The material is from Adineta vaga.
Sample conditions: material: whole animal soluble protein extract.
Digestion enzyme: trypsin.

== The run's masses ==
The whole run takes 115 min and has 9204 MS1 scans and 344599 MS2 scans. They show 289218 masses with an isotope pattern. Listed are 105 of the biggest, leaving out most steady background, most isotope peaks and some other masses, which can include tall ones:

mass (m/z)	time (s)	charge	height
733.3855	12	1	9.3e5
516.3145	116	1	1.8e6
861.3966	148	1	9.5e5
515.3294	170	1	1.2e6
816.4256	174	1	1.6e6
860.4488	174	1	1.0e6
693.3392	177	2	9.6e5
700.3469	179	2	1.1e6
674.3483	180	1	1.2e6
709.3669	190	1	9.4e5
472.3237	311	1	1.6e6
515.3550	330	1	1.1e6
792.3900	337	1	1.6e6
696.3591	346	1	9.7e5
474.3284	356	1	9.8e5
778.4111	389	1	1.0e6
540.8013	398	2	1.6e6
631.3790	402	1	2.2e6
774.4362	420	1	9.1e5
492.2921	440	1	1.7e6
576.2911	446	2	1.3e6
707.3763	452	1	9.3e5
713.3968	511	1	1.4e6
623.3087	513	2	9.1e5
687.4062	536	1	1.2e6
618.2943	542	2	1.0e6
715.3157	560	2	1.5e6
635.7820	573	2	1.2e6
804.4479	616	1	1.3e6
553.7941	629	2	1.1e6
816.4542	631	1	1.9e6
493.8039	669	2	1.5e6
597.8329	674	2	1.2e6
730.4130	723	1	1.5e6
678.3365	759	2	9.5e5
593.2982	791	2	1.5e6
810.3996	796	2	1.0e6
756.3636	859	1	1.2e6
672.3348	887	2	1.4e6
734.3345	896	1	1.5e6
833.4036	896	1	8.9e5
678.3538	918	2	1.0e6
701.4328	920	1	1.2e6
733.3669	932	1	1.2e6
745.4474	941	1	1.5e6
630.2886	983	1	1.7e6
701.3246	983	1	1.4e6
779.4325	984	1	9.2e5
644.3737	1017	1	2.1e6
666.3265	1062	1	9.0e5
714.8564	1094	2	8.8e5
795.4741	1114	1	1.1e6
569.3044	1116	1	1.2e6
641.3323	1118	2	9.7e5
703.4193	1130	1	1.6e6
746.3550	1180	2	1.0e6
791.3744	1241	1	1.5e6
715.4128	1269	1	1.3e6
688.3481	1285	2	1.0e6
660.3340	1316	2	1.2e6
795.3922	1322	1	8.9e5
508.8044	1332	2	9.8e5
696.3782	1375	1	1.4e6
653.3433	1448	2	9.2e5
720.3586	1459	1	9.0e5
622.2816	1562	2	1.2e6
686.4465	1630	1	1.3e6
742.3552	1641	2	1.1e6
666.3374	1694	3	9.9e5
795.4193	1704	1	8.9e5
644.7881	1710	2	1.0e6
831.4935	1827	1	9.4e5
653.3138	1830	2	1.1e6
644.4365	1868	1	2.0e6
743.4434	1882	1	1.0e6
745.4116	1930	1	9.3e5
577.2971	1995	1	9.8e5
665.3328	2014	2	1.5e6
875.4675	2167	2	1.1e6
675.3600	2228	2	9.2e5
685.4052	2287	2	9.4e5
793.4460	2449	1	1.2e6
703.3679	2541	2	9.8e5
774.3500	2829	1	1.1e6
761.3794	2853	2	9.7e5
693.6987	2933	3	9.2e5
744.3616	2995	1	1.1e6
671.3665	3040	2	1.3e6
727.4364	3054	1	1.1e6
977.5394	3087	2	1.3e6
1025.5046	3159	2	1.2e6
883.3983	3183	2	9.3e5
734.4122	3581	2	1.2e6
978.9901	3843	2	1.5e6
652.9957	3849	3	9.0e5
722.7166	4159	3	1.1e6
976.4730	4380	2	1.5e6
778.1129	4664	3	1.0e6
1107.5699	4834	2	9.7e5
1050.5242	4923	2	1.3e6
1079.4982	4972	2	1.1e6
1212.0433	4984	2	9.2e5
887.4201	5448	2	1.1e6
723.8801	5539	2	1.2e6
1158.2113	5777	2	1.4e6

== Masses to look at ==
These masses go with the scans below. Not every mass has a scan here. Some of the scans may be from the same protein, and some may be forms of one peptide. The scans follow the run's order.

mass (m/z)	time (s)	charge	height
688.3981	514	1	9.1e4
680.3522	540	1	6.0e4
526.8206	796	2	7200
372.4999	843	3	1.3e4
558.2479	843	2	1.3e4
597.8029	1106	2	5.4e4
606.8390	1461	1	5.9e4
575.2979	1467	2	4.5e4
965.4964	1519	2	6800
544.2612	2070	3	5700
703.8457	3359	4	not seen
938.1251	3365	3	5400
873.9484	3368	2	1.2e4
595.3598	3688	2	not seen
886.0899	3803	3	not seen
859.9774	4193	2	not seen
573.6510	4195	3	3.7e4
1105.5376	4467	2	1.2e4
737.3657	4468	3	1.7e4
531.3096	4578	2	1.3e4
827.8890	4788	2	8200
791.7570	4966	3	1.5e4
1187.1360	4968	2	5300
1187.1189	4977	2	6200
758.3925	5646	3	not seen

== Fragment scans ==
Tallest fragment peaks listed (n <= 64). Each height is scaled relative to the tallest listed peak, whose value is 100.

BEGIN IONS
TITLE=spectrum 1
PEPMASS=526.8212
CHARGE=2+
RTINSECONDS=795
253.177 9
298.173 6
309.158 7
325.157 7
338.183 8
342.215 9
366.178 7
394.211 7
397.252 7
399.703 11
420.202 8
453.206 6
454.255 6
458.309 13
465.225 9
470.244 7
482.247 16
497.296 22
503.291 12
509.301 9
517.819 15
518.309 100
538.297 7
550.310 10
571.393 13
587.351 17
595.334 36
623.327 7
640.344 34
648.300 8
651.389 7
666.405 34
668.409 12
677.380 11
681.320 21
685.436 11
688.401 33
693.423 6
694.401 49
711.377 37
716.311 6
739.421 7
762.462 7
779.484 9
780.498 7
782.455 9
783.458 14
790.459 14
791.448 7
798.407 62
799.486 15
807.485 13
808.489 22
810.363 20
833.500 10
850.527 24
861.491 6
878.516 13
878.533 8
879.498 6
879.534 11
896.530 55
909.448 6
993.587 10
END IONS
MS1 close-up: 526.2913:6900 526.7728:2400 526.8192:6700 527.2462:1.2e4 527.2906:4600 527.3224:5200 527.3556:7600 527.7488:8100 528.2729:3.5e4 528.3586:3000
Proposed sequence: RPNNLVLAR [very high]
Source protein: Ribosome production factor 2 homolog (EDS130_LOCUS9324, A0A813Z0B9, Adineta ricciae)
Peak annotations:
ion	m/z
precursor-17^2+	518.309
y8	896.530
b6	694.401
b5	595.334
a6	666.405
a8	850.527
b4	482.247
y7	799.486
precursor-18^2+	517.819
b7-17	790.459
y5	571.393
y4	458.309
b7	807.485
b8	878.516
y6-17	668.409
y6	685.436
b6-17	677.380
y3-17	342.215
y7-17	782.455
b4-17	465.225
a7	779.484
int(PNNLV)	538.297
a4	454.255
b5^2+	298.173
y8-17	879.498
b8-17	861.491

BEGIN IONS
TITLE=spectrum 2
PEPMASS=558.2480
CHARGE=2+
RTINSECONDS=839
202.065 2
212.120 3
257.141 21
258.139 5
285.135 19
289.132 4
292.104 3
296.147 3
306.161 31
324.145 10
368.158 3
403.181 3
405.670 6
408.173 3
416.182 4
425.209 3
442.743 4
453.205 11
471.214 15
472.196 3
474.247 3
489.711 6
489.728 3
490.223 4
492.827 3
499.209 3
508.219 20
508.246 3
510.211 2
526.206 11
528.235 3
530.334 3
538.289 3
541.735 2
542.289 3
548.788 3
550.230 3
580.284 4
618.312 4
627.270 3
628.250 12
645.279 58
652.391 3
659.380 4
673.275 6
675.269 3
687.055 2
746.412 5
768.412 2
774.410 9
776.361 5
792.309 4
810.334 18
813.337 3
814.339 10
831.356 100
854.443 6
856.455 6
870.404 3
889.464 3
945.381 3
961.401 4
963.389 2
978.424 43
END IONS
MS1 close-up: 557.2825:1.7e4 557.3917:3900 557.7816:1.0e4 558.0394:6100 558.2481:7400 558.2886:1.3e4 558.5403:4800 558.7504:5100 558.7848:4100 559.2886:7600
Proposed sequence: HFWHSDMR [very high]
Source protein: Co-chaperone DjlA N-terminal domain-containing protein (EDS130_LOCUS35697, A0A815KMZ7, Adineta ricciae)
Peak annotations:
ion	m/z
y6	831.356
y5	645.279
y7	978.424
y2	306.161
a2	257.141
y4	508.219
b2	285.135
b6	810.334
b3	471.214
y5-17	628.250
int(WHSD)	526.206
b3-18	453.205
int(WH)	324.145
y6-17	814.339
b6^2+	405.670
y7^2+	489.711
y2-17	289.132
y7-17	961.401
y6^2+	416.182
y5-18	627.270
y3-18	403.181

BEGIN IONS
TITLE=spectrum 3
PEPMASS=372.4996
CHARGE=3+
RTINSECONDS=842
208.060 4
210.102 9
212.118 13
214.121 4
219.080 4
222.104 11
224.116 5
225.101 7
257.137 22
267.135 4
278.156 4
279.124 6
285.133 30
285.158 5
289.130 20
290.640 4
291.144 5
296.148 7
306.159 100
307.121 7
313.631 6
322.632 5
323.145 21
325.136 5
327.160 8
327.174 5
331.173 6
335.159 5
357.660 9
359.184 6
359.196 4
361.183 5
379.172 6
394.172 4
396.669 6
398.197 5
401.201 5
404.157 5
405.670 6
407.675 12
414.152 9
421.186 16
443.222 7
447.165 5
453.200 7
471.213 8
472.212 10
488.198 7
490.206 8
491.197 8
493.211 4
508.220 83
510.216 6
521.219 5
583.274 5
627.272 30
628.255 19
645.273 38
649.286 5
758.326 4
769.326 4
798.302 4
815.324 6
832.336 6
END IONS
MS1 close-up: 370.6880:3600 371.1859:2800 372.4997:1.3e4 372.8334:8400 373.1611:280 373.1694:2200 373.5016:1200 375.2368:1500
Same neutral mass as scan 2, in a different charge state and at about the same time. Recurring here: scan 2's b2, b3, b6^2+, y2, y4 and y5.
Proposed sequence: HFWHSDMR [very high]
Source protein: Co-chaperone DjlA N-terminal domain-containing protein (EDS130_LOCUS35697, A0A815KMZ7, Adineta ricciae)
Peak annotations:
ion	m/z
y2	306.159
y4	508.220
y5	645.273
b2	285.133
y5-18	627.272
a2	257.137
y5^2+	323.145
y2-17	289.130
y5-17	628.255
y3	421.186
y6-17^2+	407.675
b3	471.213
y4-17	491.197
y4-18	490.206
a3	443.222
b3-18	453.200
b6-18^2+	396.669
b6^2+	405.670
y3-17	404.157

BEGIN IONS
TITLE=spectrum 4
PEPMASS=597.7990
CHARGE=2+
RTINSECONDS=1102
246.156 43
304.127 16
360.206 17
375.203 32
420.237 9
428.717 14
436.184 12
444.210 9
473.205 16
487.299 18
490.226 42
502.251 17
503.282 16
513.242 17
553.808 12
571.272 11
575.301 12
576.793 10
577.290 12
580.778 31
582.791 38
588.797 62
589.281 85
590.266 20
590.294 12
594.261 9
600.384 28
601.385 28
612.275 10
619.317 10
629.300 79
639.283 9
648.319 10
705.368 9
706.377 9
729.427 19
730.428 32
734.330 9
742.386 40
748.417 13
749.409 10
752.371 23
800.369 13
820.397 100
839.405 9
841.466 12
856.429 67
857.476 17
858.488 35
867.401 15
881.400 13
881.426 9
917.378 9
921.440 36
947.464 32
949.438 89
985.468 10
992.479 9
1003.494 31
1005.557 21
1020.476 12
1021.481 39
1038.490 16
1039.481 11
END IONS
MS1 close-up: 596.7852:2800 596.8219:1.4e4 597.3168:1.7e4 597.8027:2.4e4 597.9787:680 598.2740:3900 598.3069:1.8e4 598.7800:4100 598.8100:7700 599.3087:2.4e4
Proposed sequence: YKQERDEAR [very low]
Source protein: Poly [ADP-ribose] polymerase (XAT740_LOCUS55696, A0A816EWR6, Adineta ricciae), if the peptide is right
Peak annotations:
ion	m/z
b6	820.397
b7	949.438
precursor-17^2+	589.281
y5-17	629.300
precursor-18^2+	588.797
y2	246.156
y4	490.226
a7	921.440
y3	375.203
y4-17	473.205
b8	1020.476
a8	992.479
b5	705.368

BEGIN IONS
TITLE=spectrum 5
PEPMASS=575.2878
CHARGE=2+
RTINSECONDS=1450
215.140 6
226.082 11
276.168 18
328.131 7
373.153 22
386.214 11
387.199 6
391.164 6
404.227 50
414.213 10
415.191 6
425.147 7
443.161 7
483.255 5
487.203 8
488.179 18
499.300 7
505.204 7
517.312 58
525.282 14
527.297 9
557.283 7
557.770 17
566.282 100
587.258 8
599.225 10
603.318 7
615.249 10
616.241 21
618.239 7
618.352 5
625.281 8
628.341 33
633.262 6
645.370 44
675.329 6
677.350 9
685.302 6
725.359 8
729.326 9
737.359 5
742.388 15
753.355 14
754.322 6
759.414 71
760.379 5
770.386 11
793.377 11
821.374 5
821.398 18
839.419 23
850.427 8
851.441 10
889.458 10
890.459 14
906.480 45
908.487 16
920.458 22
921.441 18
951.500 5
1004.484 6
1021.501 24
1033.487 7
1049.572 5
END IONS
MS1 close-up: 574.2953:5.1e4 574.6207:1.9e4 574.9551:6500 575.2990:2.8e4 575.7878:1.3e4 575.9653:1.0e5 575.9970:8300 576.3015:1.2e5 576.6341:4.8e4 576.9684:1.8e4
Proposed sequence: QDFNQLQTR [very high]
Source protein: Ribosome production factor 2 homolog (EDS130_LOCUS9324, A0A813Z0B9, Adineta ricciae)
Peak annotations:
ion	m/z
precursor-18^2+	566.282
y6	759.414
y4	517.312
y3	404.227
y7	906.480
y5	645.370
y5-17	628.341
y8	1021.501
b3-18	373.153
b5-17	616.241
b4-17	488.179
y2	276.168
y6-17	742.388
y3-18	386.214
b2-18	226.082
b5-18	615.249
y7-17	889.458
b6-17	729.326
b4-18	487.203
b4	505.204
y4-18	499.300
y3-17	387.199
b5	633.262
b3	391.164
y8-17	1004.484

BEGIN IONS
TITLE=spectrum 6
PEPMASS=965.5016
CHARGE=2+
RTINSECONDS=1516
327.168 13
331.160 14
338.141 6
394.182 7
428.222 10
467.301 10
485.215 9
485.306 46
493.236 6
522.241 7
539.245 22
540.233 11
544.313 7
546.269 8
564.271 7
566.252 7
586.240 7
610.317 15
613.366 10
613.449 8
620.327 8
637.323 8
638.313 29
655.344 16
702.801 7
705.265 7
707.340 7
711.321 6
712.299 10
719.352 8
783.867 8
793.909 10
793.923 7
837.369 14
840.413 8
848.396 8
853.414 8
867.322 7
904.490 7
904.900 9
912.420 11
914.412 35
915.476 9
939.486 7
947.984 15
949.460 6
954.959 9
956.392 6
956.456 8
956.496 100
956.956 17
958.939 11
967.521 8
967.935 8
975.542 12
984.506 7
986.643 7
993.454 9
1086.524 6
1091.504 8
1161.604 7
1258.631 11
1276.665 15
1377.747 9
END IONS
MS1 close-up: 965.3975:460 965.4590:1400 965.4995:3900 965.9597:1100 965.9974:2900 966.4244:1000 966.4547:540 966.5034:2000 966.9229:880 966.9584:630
Proposed sequence: no reliable match

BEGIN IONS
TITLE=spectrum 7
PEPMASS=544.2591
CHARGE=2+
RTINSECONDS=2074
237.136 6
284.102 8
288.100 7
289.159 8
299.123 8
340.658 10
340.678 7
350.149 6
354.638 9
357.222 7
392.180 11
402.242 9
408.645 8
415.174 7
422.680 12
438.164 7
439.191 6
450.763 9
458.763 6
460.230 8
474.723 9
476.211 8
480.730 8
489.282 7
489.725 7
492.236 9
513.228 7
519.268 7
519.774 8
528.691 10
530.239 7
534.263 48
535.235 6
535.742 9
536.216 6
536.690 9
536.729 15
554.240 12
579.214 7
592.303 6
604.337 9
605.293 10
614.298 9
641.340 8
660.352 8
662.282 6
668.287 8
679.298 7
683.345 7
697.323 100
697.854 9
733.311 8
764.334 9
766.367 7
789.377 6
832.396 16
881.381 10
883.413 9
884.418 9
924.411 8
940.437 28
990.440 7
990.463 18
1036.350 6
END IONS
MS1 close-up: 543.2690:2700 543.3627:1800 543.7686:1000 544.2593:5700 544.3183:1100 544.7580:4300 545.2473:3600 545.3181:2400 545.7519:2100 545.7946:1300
Proposed sequence: not identified

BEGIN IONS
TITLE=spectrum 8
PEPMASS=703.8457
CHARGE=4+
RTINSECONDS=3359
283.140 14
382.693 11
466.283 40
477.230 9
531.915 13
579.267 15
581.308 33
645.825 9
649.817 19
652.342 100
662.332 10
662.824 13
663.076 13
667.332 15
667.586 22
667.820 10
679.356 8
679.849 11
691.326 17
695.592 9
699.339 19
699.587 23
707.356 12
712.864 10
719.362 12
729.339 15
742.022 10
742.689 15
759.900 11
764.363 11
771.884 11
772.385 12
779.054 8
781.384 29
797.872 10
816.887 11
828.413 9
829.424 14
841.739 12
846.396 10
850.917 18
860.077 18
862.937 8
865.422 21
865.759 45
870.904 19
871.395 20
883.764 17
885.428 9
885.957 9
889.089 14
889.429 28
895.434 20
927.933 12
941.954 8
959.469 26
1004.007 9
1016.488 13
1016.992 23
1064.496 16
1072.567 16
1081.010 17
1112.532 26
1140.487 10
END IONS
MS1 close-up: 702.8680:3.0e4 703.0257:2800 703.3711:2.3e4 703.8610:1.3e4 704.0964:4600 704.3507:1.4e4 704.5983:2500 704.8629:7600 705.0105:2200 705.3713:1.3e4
Proposed sequence: FAAGNKPC(cam)LIFHGELFDNEADYKR [very high]
Source protein: Ribosome production factor 2 homolog (EDS130_LOCUS9324, A0A813Z0B9, Adineta ricciae)
Peak annotations:
ion	m/z
y5	652.342
y22^3+ iso1	865.759
y3	466.283
y4	581.308
y6	781.384
y23^3+ iso1	889.429
b9	959.469
y18^2+	1112.532
b18^2+ iso1	1016.992
precursor-17^4+	699.587
y22^3+	865.422
y7	895.434
precursor-18^4+	699.339
y14^2+	870.904
b19^2+	1081.010
y11-18^2+	691.326
b10	1072.567
y9^2+	579.267
y23^3+	889.089
b18^2+	1016.488
y13^3+	531.915
y21^3+	841.739
b13^2+	707.356
b14^2+ iso1	772.385
y6-17	764.363
b14^2+	771.884
b8	846.396
y18^3+	742.022
y9-17	1140.487
b15^2+	828.413

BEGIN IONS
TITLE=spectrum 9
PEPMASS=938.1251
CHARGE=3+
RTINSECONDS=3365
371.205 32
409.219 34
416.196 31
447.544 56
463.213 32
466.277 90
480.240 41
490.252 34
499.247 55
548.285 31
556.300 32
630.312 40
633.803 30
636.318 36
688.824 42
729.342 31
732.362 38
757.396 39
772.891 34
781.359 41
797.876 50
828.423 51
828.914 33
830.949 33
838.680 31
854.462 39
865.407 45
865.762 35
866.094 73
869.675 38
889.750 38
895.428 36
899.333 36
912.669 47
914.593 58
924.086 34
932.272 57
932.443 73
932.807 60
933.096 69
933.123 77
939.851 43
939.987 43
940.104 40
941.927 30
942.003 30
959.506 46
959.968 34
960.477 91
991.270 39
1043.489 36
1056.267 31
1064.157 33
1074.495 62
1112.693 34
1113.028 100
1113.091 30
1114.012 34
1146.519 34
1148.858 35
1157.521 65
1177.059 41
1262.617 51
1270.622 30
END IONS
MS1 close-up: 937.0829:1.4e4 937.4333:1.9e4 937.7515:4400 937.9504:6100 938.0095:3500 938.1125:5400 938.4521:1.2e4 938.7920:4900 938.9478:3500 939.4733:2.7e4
The same neutral mass as scan 8, at another charge and at about the same time. The peaks in common include that scan's b15^2+, y3 and y7.
Proposed sequence: FAAGNKPC(cam)LIFHGELFDNEADYKR [low]
Source protein: Ribosome production factor 2 homolog (EDS130_LOCUS9324, A0A813Z0B9, Adineta ricciae), if the peptide is right
Peak annotations:
ion	m/z
y3	466.277
precursor-17^3+	932.443
y9	1157.521
b15^2+	828.423
b9^2+	480.240
y7	895.428

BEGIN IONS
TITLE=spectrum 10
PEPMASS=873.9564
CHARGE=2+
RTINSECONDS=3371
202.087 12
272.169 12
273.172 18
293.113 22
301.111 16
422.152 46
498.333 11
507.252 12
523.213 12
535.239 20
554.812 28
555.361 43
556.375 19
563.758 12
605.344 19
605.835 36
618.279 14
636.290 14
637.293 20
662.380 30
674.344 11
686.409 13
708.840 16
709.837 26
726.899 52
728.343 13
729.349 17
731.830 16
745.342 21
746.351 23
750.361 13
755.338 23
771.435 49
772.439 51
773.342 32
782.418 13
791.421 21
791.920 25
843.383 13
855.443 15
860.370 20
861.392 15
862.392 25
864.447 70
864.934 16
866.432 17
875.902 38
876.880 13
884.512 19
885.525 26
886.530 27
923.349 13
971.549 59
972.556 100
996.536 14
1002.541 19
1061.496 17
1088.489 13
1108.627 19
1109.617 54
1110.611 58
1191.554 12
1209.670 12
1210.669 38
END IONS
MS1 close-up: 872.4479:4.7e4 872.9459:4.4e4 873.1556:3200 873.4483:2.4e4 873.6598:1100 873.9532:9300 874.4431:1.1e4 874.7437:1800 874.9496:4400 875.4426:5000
Proposed sequence: unidentified

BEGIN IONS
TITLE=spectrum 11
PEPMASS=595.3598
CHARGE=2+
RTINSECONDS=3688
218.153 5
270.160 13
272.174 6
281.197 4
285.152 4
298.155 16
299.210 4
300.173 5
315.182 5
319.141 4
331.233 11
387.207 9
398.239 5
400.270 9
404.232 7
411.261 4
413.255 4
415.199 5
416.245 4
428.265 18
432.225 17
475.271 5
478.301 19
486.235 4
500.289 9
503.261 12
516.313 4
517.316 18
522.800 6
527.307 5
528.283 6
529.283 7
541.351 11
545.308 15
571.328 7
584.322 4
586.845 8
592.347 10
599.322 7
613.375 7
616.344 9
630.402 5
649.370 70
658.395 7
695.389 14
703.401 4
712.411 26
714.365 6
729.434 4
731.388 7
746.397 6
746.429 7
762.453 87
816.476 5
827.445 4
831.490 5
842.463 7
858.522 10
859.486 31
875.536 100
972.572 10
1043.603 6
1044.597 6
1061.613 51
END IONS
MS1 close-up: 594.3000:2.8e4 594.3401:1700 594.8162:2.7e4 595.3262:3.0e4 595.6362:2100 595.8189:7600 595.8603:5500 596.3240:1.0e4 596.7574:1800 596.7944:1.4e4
Proposed sequence: KWILGNFLAK [very high]
Source protein: Co-chaperone DjlA N-terminal domain-containing protein (EDS130_LOCUS35697, A0A815KMZ7, Adineta ricciae)
Peak annotations:
ion	m/z
y8	875.536
y7	762.453
y6	649.370
y9	1061.613
b7	859.486
b6	712.411
y4	478.301
b3	428.265
int(LGNF)	432.225
b2-17	298.155
b6-17	695.389
b4	541.351
y3	331.233
y8-17	858.522
y5	592.347
b8	972.572
a3	400.270
precursor-17^2+	586.845
b7-17	842.463
y9-17	1044.597
b9	1043.603
int(WI-28)	272.174
y9-17^2+	522.800
a7	831.490
int(ILGN)	398.239
b2	315.182
y2	218.153
int(WI)	300.173
int(WIL)	413.255
int(GNF)	319.141

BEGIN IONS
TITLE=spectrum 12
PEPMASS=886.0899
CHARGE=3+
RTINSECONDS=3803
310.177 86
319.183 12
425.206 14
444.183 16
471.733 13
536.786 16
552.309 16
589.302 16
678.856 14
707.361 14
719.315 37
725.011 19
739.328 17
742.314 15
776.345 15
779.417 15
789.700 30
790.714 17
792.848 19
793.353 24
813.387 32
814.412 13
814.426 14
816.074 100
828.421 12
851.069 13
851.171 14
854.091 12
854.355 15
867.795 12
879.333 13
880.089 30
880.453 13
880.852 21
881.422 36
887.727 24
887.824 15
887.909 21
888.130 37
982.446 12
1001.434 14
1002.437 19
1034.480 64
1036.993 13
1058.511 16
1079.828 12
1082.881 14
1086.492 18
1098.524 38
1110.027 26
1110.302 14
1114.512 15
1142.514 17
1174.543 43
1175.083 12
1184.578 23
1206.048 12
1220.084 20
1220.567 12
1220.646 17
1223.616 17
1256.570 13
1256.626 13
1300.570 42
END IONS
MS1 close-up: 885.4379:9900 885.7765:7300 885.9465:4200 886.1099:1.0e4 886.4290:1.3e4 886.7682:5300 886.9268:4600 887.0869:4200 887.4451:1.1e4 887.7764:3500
Relative to scan 8, this peptide measures about 156.11 Da lighter. Recurring here: that scan's b13^2+ and b15^2+. Shifted by that mass, divided by the ion's charge: scan 8's y3 to 310.177 (y2 here), y4 to 425.206 (y3 here), y7 to 739.328 (y6 here), y14^2+ to 792.848 (y13^2+ here), y18^2+ to 1034.480 (y17^2+ here).
Proposed sequence: FAAGNKPC(cam)LIFHGELFDNEADYK [very high]
Source protein: Ribosome production factor 2 homolog (EDS130_LOCUS9324, A0A813Z0B9, Adineta ricciae)
Peak annotations:
ion	m/z
y2	310.177
y17^2+	1034.480
y11	1300.570
y18^2+	1098.524
y12^2+	719.315
y21^3+	813.387
precursor-18^3+	880.089
y13^2+ iso1	793.353
y13^2+	792.848
y6	739.328
b5-17	444.183
b6	589.302
b10^2+	536.786
y7	854.355
y9	1114.512
b12^2+	678.856
y8	1001.434
y3	425.206
b13^2+	707.361
b9-17^2+	471.733
b15^2+	828.421

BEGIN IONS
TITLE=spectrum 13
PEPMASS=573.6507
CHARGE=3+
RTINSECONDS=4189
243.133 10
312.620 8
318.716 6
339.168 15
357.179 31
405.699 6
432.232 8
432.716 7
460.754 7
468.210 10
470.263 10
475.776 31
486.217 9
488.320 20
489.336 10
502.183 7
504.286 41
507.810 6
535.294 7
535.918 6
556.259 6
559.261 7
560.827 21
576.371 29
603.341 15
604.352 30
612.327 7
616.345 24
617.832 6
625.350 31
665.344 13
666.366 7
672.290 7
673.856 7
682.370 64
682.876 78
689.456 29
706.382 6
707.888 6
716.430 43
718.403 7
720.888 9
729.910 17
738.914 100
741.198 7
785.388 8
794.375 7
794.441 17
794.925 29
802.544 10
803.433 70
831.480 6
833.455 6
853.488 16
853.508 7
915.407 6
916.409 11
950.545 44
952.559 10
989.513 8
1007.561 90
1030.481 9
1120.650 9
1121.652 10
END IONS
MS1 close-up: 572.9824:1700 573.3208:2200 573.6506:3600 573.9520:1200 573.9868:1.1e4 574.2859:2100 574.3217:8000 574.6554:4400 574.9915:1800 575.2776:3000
Proposed sequence: IELNEIGPHIDLTVR [very high]
Source protein: a variant or close relative of Ribosome production factor 2 homolog (EDS130_LOCUS9324, A0A813Z0B9, Adineta ricciae)
Peak annotations:
ion	m/z
y13^2+	738.914
y9	1007.561
y12^2+ iso1	682.876
y14^2+	803.433
y12^2+	682.370
y8	950.545
y6	716.430
y9^2+	504.286
y8^2+	475.776
y11^2+	625.350
int(ELN)	357.179
y14-17^2+	794.925
y11-18^2+	616.345
y10^2+	560.827
y4	488.320
y13-18^2+	729.910
y7	853.488
int(ELN-18)	339.168
y5	603.341
y10 iso1	1121.652
b4	470.263
b2	243.133
y10	1120.650
int(ELNE)	486.217
y12-17^2+	673.856
Looks chimeric with: LPAAC(cam)VGDMIISTIKK, charge 3, m/z 572.98; its peaks: y5 576.371, y6 689.456, y7 802.544, b9 915.407

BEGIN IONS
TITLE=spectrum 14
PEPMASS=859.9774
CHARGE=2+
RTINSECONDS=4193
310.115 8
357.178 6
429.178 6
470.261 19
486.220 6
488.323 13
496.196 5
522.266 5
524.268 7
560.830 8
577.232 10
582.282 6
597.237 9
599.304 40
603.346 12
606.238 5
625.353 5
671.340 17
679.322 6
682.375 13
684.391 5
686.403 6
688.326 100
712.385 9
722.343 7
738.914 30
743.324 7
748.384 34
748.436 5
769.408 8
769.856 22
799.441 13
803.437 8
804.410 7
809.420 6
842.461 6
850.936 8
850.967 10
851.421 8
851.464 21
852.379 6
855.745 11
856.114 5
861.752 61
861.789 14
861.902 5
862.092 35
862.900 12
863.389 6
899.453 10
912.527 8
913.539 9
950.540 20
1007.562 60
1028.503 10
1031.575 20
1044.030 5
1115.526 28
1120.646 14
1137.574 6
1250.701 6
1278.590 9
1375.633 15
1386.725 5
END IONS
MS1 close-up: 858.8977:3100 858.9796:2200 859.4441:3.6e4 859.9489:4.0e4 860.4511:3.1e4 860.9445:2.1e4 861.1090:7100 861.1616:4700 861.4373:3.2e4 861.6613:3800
The same neutral mass as scan 13, in a different charge state and at about the same time. Shared peaks include that scan's y8, y9, y10, y10^2+, y11^2+, y12^2+, y13^2+ and y14^2+.
Proposed sequence: IELNEIGPHIDLTVR [very high]
Source protein: a variant or close relative of Ribosome production factor 2 homolog (EDS130_LOCUS9324, A0A813Z0B9, Adineta ricciae)
Peak annotations:
ion	m/z
y9	1007.562
b5	599.304
y13^2+	738.914
precursor-17^2+	851.464
y8	950.540
b4	470.261
y10	1120.646
y4	488.323
y12^2+	682.375
y5	603.346
precursor-18^2+	850.967
b6	712.385
b7	769.408
y10^2+	560.830
y14^2+	803.437
int(ELN)	357.178
b5-17	582.282
int(ELNE)	486.220
y11^2+	625.353
a6	684.391

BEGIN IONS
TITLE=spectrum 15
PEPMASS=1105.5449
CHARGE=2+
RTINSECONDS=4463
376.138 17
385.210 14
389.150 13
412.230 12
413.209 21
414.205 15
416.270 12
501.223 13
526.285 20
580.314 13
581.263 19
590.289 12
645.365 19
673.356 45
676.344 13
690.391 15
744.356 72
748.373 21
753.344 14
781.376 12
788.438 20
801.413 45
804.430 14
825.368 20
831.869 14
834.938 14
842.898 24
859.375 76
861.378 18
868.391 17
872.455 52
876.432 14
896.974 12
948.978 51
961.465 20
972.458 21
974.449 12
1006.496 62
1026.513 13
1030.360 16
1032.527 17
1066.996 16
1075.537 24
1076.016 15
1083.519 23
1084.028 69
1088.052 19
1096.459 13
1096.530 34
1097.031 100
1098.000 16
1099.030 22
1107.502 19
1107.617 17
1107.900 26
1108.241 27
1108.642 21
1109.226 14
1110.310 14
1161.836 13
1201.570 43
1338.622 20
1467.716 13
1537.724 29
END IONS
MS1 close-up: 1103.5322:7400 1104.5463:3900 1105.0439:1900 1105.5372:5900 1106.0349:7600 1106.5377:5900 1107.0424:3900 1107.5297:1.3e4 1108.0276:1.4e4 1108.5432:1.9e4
Proposed sequence: TPDVLFQAHSAALDMQFYR [high]
Source protein: Pyrroloquinoline quinone-dependent pyranose dehydrogenase beta-propeller domain-containing protein (XAT740_LOCUS20794, A0A814SR27, Adineta ricciae)
Peak annotations:
ion	m/z
precursor-17^2+	1097.031
y6	859.375
y5	744.356
y17^2+	1006.496
b8	872.455
y16^2+	948.978
b7	801.413
b6	673.356
y10	1201.570
b10	1096.530
y13	1537.724
y14^2+	842.898
b4	413.209
y7	972.458
y11	1338.622
b5	526.285
a6	645.365
a4	385.210
b13^2+	676.344

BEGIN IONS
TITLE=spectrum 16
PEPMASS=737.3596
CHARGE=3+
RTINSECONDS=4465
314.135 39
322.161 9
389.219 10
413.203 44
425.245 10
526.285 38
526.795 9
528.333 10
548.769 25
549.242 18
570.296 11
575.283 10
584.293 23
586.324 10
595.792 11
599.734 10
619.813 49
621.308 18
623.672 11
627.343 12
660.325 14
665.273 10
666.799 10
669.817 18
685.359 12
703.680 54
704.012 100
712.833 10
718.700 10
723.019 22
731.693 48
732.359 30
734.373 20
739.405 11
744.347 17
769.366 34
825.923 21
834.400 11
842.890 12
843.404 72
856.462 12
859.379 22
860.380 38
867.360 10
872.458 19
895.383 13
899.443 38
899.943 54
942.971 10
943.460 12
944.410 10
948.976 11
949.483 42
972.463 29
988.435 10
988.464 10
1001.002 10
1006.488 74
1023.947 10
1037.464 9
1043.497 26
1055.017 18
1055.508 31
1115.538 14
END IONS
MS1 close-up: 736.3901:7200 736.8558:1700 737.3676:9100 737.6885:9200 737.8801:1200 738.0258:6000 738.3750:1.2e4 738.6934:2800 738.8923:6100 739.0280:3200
The same neutral mass as scan 15, in a different charge state and at about the same time. Shared peaks include that scan's b5, b8, y5, y6, y7, y14^2+, y16^2+ and y17^2+.
Proposed sequence: TPDVLFQAHSAALDMQFYR [very high]
Source protein: Pyrroloquinoline quinone-dependent pyranose dehydrogenase beta-propeller domain-containing protein (XAT740_LOCUS20794, A0A814SR27, Adineta ricciae)
Peak annotations:
ion	m/z
y18^3+ iso1	704.012
y17^2+	1006.488
y15^2+ iso1	899.943
y18^3+	703.680
b12^2+	619.813
precursor-17^3+	731.693
b4	413.203
b3	314.135
b5	526.285
y15^2+	899.443
y13^2+	769.366
y7	972.463
y8	1043.497
b10^2+	548.769
b11^2+	584.293
y6	859.379
b8	872.458
y11^2+	669.817
y18^2+	1055.017
y5	744.347
y14^2+	842.890
y16^2+	948.976
int(LFQ)	389.219
b11-18^2+	575.283

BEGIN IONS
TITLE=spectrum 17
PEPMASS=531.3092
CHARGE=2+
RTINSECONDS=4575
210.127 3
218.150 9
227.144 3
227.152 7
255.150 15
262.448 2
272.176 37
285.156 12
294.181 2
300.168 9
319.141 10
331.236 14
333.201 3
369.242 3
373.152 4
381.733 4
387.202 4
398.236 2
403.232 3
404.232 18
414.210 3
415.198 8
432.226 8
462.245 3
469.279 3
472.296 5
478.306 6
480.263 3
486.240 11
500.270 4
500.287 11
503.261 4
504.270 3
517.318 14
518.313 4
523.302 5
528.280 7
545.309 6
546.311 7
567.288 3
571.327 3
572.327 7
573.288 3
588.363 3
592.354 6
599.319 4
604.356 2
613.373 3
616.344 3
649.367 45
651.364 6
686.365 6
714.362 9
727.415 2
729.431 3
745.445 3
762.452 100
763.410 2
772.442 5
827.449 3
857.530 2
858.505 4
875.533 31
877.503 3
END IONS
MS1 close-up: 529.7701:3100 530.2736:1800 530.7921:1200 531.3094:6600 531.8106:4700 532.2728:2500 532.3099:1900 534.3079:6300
Against scan 11, the neutral mass is about 128.10 Da lighter. Recurring here: that scan's y2, y3, y4, y5, y6, y7 and y8. Shifted by that mass: scan 11's b3 to 300.168 (b2 here).
Proposed sequence: WILGNFLAK [very high]
Source protein: Co-chaperone DjlA N-terminal domain-containing protein (EDS130_LOCUS35697, A0A815KMZ7, Adineta ricciae)
Peak annotations:
ion	m/z
y7	762.452
y6	649.367
a2	272.176
y8	875.533
y3	331.236
int(LGN)	285.156
int(GNF)	319.141
b2	300.168
b6-17	714.362
y2	218.150
int(LGNF)	432.226
y4	478.306
y5	592.354
y7^2+	381.733
y8-17	858.505
b5-17	567.288
b7-17	827.449

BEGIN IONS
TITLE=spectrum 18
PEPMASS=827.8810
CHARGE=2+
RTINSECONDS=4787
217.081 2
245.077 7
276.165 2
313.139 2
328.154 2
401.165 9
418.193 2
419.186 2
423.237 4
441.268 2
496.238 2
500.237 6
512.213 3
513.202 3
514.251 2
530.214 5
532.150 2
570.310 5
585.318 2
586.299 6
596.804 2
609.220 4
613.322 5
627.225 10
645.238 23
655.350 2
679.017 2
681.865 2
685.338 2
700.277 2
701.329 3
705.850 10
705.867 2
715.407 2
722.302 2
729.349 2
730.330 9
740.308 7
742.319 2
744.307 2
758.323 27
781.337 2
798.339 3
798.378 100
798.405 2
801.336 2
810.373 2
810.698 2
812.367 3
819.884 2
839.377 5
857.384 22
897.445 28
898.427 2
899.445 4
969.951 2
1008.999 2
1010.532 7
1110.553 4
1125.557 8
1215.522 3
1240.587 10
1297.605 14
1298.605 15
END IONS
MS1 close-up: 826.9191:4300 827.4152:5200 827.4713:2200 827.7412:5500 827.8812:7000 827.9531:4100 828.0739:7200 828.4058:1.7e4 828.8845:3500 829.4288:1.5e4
Proposed sequence: DEIGDDLVPDYFTR [high]
Source protein: Pyrroloquinoline quinone-dependent pyranose dehydrogenase beta-propeller domain-containing protein (XAT740_LOCUS20794, A0A814SR27, Adineta ricciae)
Peak annotations:
ion	m/z
y6	798.378
y7	897.445
b7	758.323
b6	645.238
b8	857.384
y11 iso1	1298.605
y11	1297.605
b6-18	627.225
y10	1240.587
y12^2+	705.850
a7	730.330
int(IGDD)	401.165
y9	1125.557
y8	1010.532
b7-18	740.308
b2	245.077
y4	586.299
b5	530.214
b8-18	839.377
y3	423.237
y5	701.329
y2	276.165
a2	217.081

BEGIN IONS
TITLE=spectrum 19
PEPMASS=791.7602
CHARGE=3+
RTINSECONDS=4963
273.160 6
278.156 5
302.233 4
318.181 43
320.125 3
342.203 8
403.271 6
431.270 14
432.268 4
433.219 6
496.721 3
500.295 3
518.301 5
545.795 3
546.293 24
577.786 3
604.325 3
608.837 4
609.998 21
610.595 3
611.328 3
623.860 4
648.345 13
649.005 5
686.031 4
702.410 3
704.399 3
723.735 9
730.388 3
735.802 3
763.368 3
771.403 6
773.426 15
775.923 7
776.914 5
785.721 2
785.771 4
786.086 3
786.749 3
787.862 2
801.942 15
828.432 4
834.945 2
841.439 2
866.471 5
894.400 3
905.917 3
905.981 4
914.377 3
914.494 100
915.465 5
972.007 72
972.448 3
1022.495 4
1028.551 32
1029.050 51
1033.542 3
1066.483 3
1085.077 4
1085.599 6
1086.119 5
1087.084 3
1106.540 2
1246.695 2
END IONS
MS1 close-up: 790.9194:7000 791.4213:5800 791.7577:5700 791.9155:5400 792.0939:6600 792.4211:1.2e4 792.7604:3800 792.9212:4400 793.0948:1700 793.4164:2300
Proposed sequence: GFLIDPQGPTTFGRPVGLLEMK [high]
Source protein: Pyrroloquinoline quinone-dependent pyranose dehydrogenase beta-propeller domain-containing protein (XAT740_LOCUS20794, A0A814SR27, Adineta ricciae)
Peak annotations:
ion	m/z
y17^2+	914.494
y18^2+	972.007
y19^2+ iso1	1029.050
b3	318.181
y19^2+	1028.551
b5	546.293
y14^2+	773.426
y15^2+	801.942
b4	431.270
y20^3+	723.735
int(LID)	342.203
a4	403.271
b7	771.403
a5	518.301
y2	278.156
y17-17^2+	905.981
b8	828.432
y19^3+	686.031
y11^2+	623.860
y20^2+	1085.077
precursor-18^3+	785.771
precursor-17^3+	786.086
y11	1246.695

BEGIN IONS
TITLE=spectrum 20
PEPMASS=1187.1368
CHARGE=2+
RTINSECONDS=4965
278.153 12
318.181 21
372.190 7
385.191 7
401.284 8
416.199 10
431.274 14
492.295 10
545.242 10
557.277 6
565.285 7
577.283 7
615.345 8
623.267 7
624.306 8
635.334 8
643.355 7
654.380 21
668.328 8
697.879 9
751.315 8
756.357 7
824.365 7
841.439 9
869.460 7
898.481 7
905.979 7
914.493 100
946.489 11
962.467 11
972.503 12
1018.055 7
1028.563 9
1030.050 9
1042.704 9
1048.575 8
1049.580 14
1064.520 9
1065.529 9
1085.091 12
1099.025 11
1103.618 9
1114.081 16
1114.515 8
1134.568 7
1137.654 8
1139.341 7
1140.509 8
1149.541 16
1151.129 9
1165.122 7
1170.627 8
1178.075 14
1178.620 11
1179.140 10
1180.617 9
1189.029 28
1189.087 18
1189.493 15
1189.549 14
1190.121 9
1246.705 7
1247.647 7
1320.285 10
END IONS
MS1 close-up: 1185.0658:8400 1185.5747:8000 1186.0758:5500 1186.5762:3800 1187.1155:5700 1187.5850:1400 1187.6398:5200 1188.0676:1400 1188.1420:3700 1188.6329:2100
The same neutral mass as scan 19, in a different charge state and at about the same time. The peaks in common include that scan's b3, y2, y11, y17^2+ and y20^2+.
Proposed sequence: GFLIDPQGPTTFGRPVGLLEMK [high]
Source protein: Pyrroloquinoline quinone-dependent pyranose dehydrogenase beta-propeller domain-containing protein (XAT740_LOCUS20794, A0A814SR27, Adineta ricciae)
Peak annotations:
ion	m/z
y17^2+	914.493
b3	318.181
b21^2+	1114.081
y2	278.153
y20^2+	1085.091
precursor-17^2+	1178.620
b20^2+	1048.575
y5-18	615.345
y17-17^2+	905.979
y11	1246.705

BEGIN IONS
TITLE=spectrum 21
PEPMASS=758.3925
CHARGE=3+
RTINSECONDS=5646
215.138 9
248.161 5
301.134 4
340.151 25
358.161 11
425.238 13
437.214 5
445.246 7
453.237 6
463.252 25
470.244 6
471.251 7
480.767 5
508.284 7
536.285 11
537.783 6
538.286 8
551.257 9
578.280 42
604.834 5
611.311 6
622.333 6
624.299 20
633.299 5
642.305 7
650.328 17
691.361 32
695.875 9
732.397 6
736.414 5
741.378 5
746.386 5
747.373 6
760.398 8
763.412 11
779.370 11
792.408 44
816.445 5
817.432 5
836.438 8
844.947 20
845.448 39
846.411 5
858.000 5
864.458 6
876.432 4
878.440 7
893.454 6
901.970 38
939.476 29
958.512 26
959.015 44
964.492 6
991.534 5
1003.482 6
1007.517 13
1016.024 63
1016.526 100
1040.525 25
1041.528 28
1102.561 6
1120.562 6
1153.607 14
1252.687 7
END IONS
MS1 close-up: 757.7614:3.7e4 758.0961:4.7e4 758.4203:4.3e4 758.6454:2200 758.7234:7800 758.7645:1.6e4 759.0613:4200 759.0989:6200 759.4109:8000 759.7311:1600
Proposed sequence: unidentified

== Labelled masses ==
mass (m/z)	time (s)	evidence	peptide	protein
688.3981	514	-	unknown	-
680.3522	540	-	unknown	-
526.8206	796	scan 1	RPNNLVLAR	Ribosome production factor 2 homolog (A0A813Z0B9)
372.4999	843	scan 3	HFWHSDMR	Co-chaperone DjlA N-terminal domain-containing protein (A0A815KMZ7)
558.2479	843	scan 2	HFWHSDMR	Co-chaperone DjlA N-terminal domain-containing protein (A0A815KMZ7)
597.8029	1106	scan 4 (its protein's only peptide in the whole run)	YKQERDEAR (only a guess)	Poly [ADP-ribose] polymerase (A0A816EWR6), if the peptide is right (rests on one peptide)
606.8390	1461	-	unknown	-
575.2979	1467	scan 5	QDFNQLQTR	Ribosome production factor 2 homolog (A0A813Z0B9)
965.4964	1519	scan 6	unknown	-
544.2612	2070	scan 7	unknown	-
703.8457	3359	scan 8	FAAGNKPC(cam)LIFHGELFDNEADYKR	Ribosome production factor 2 homolog (A0A813Z0B9)
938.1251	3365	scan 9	FAAGNKPC(cam)LIFHGELFDNEADYKR (uncertain)	Ribosome production factor 2 homolog (A0A813Z0B9), if the peptide is right
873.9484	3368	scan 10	unknown	-
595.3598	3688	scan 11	KWILGNFLAK	Co-chaperone DjlA N-terminal domain-containing protein (A0A815KMZ7)
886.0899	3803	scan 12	FAAGNKPC(cam)LIFHGELFDNEADYK	Ribosome production factor 2 homolog (A0A813Z0B9)
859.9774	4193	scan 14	IELNEIGPHIDLTVR	a variant or close relative of Ribosome production factor 2 homolog (A0A813Z0B9)
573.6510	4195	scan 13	IELNEIGPHIDLTVR	a variant or close relative of Ribosome production factor 2 homolog (A0A813Z0B9)
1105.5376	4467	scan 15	TPDVLFQAHSAALDMQFYR	Pyrroloquinoline quinone-dependent pyranose dehydrogenase beta-propeller domain-containing protein (A0A814SR27)
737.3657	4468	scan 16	TPDVLFQAHSAALDMQFYR	Pyrroloquinoline quinone-dependent pyranose dehydrogenase beta-propeller domain-containing protein (A0A814SR27)
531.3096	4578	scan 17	WILGNFLAK	Co-chaperone DjlA N-terminal domain-containing protein (A0A815KMZ7)
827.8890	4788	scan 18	DEIGDDLVPDYFTR	Pyrroloquinoline quinone-dependent pyranose dehydrogenase beta-propeller domain-containing protein (A0A814SR27)
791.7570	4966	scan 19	GFLIDPQGPTTFGRPVGLLEMK	Pyrroloquinoline quinone-dependent pyranose dehydrogenase beta-propeller domain-containing protein (A0A814SR27)
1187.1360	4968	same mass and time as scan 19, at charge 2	GFLIDPQGPTTFGRPVGLLEMK	Pyrroloquinoline quinone-dependent pyranose dehydrogenase beta-propeller domain-containing protein (A0A814SR27)
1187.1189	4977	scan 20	GFLIDPQGPTTFGRPVGLLEMK	Pyrroloquinoline quinone-dependent pyranose dehydrogenase beta-propeller domain-containing protein (A0A814SR27)
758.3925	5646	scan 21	unknown	-

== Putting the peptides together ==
- Scans 1, 5, 8, 12, 13 and 14: 5 peptides of Ribosome production factor 2 homolog (EDS130_LOCUS9324, A0A813Z0B9, Adineta ricciae) or of its close relatives. Scan 9 may belong here too.
- Scans 2, 3, 11 and 17: 3 peptides of Co-chaperone DjlA N-terminal domain-containing protein (EDS130_LOCUS35697, A0A815KMZ7, Adineta ricciae). These scans cover residues 40-47 and 76-85 of its 199 residues.
- Scans 15, 16, 18, 19 and 20: 3 peptides of Pyrroloquinoline quinone-dependent pyranose dehydrogenase beta-propeller domain-containing protein (XAT740_LOCUS20794, A0A814SR27, Adineta ricciae). These scans cover residues 260-273, 314-332 and 383-404 of its 429 residues.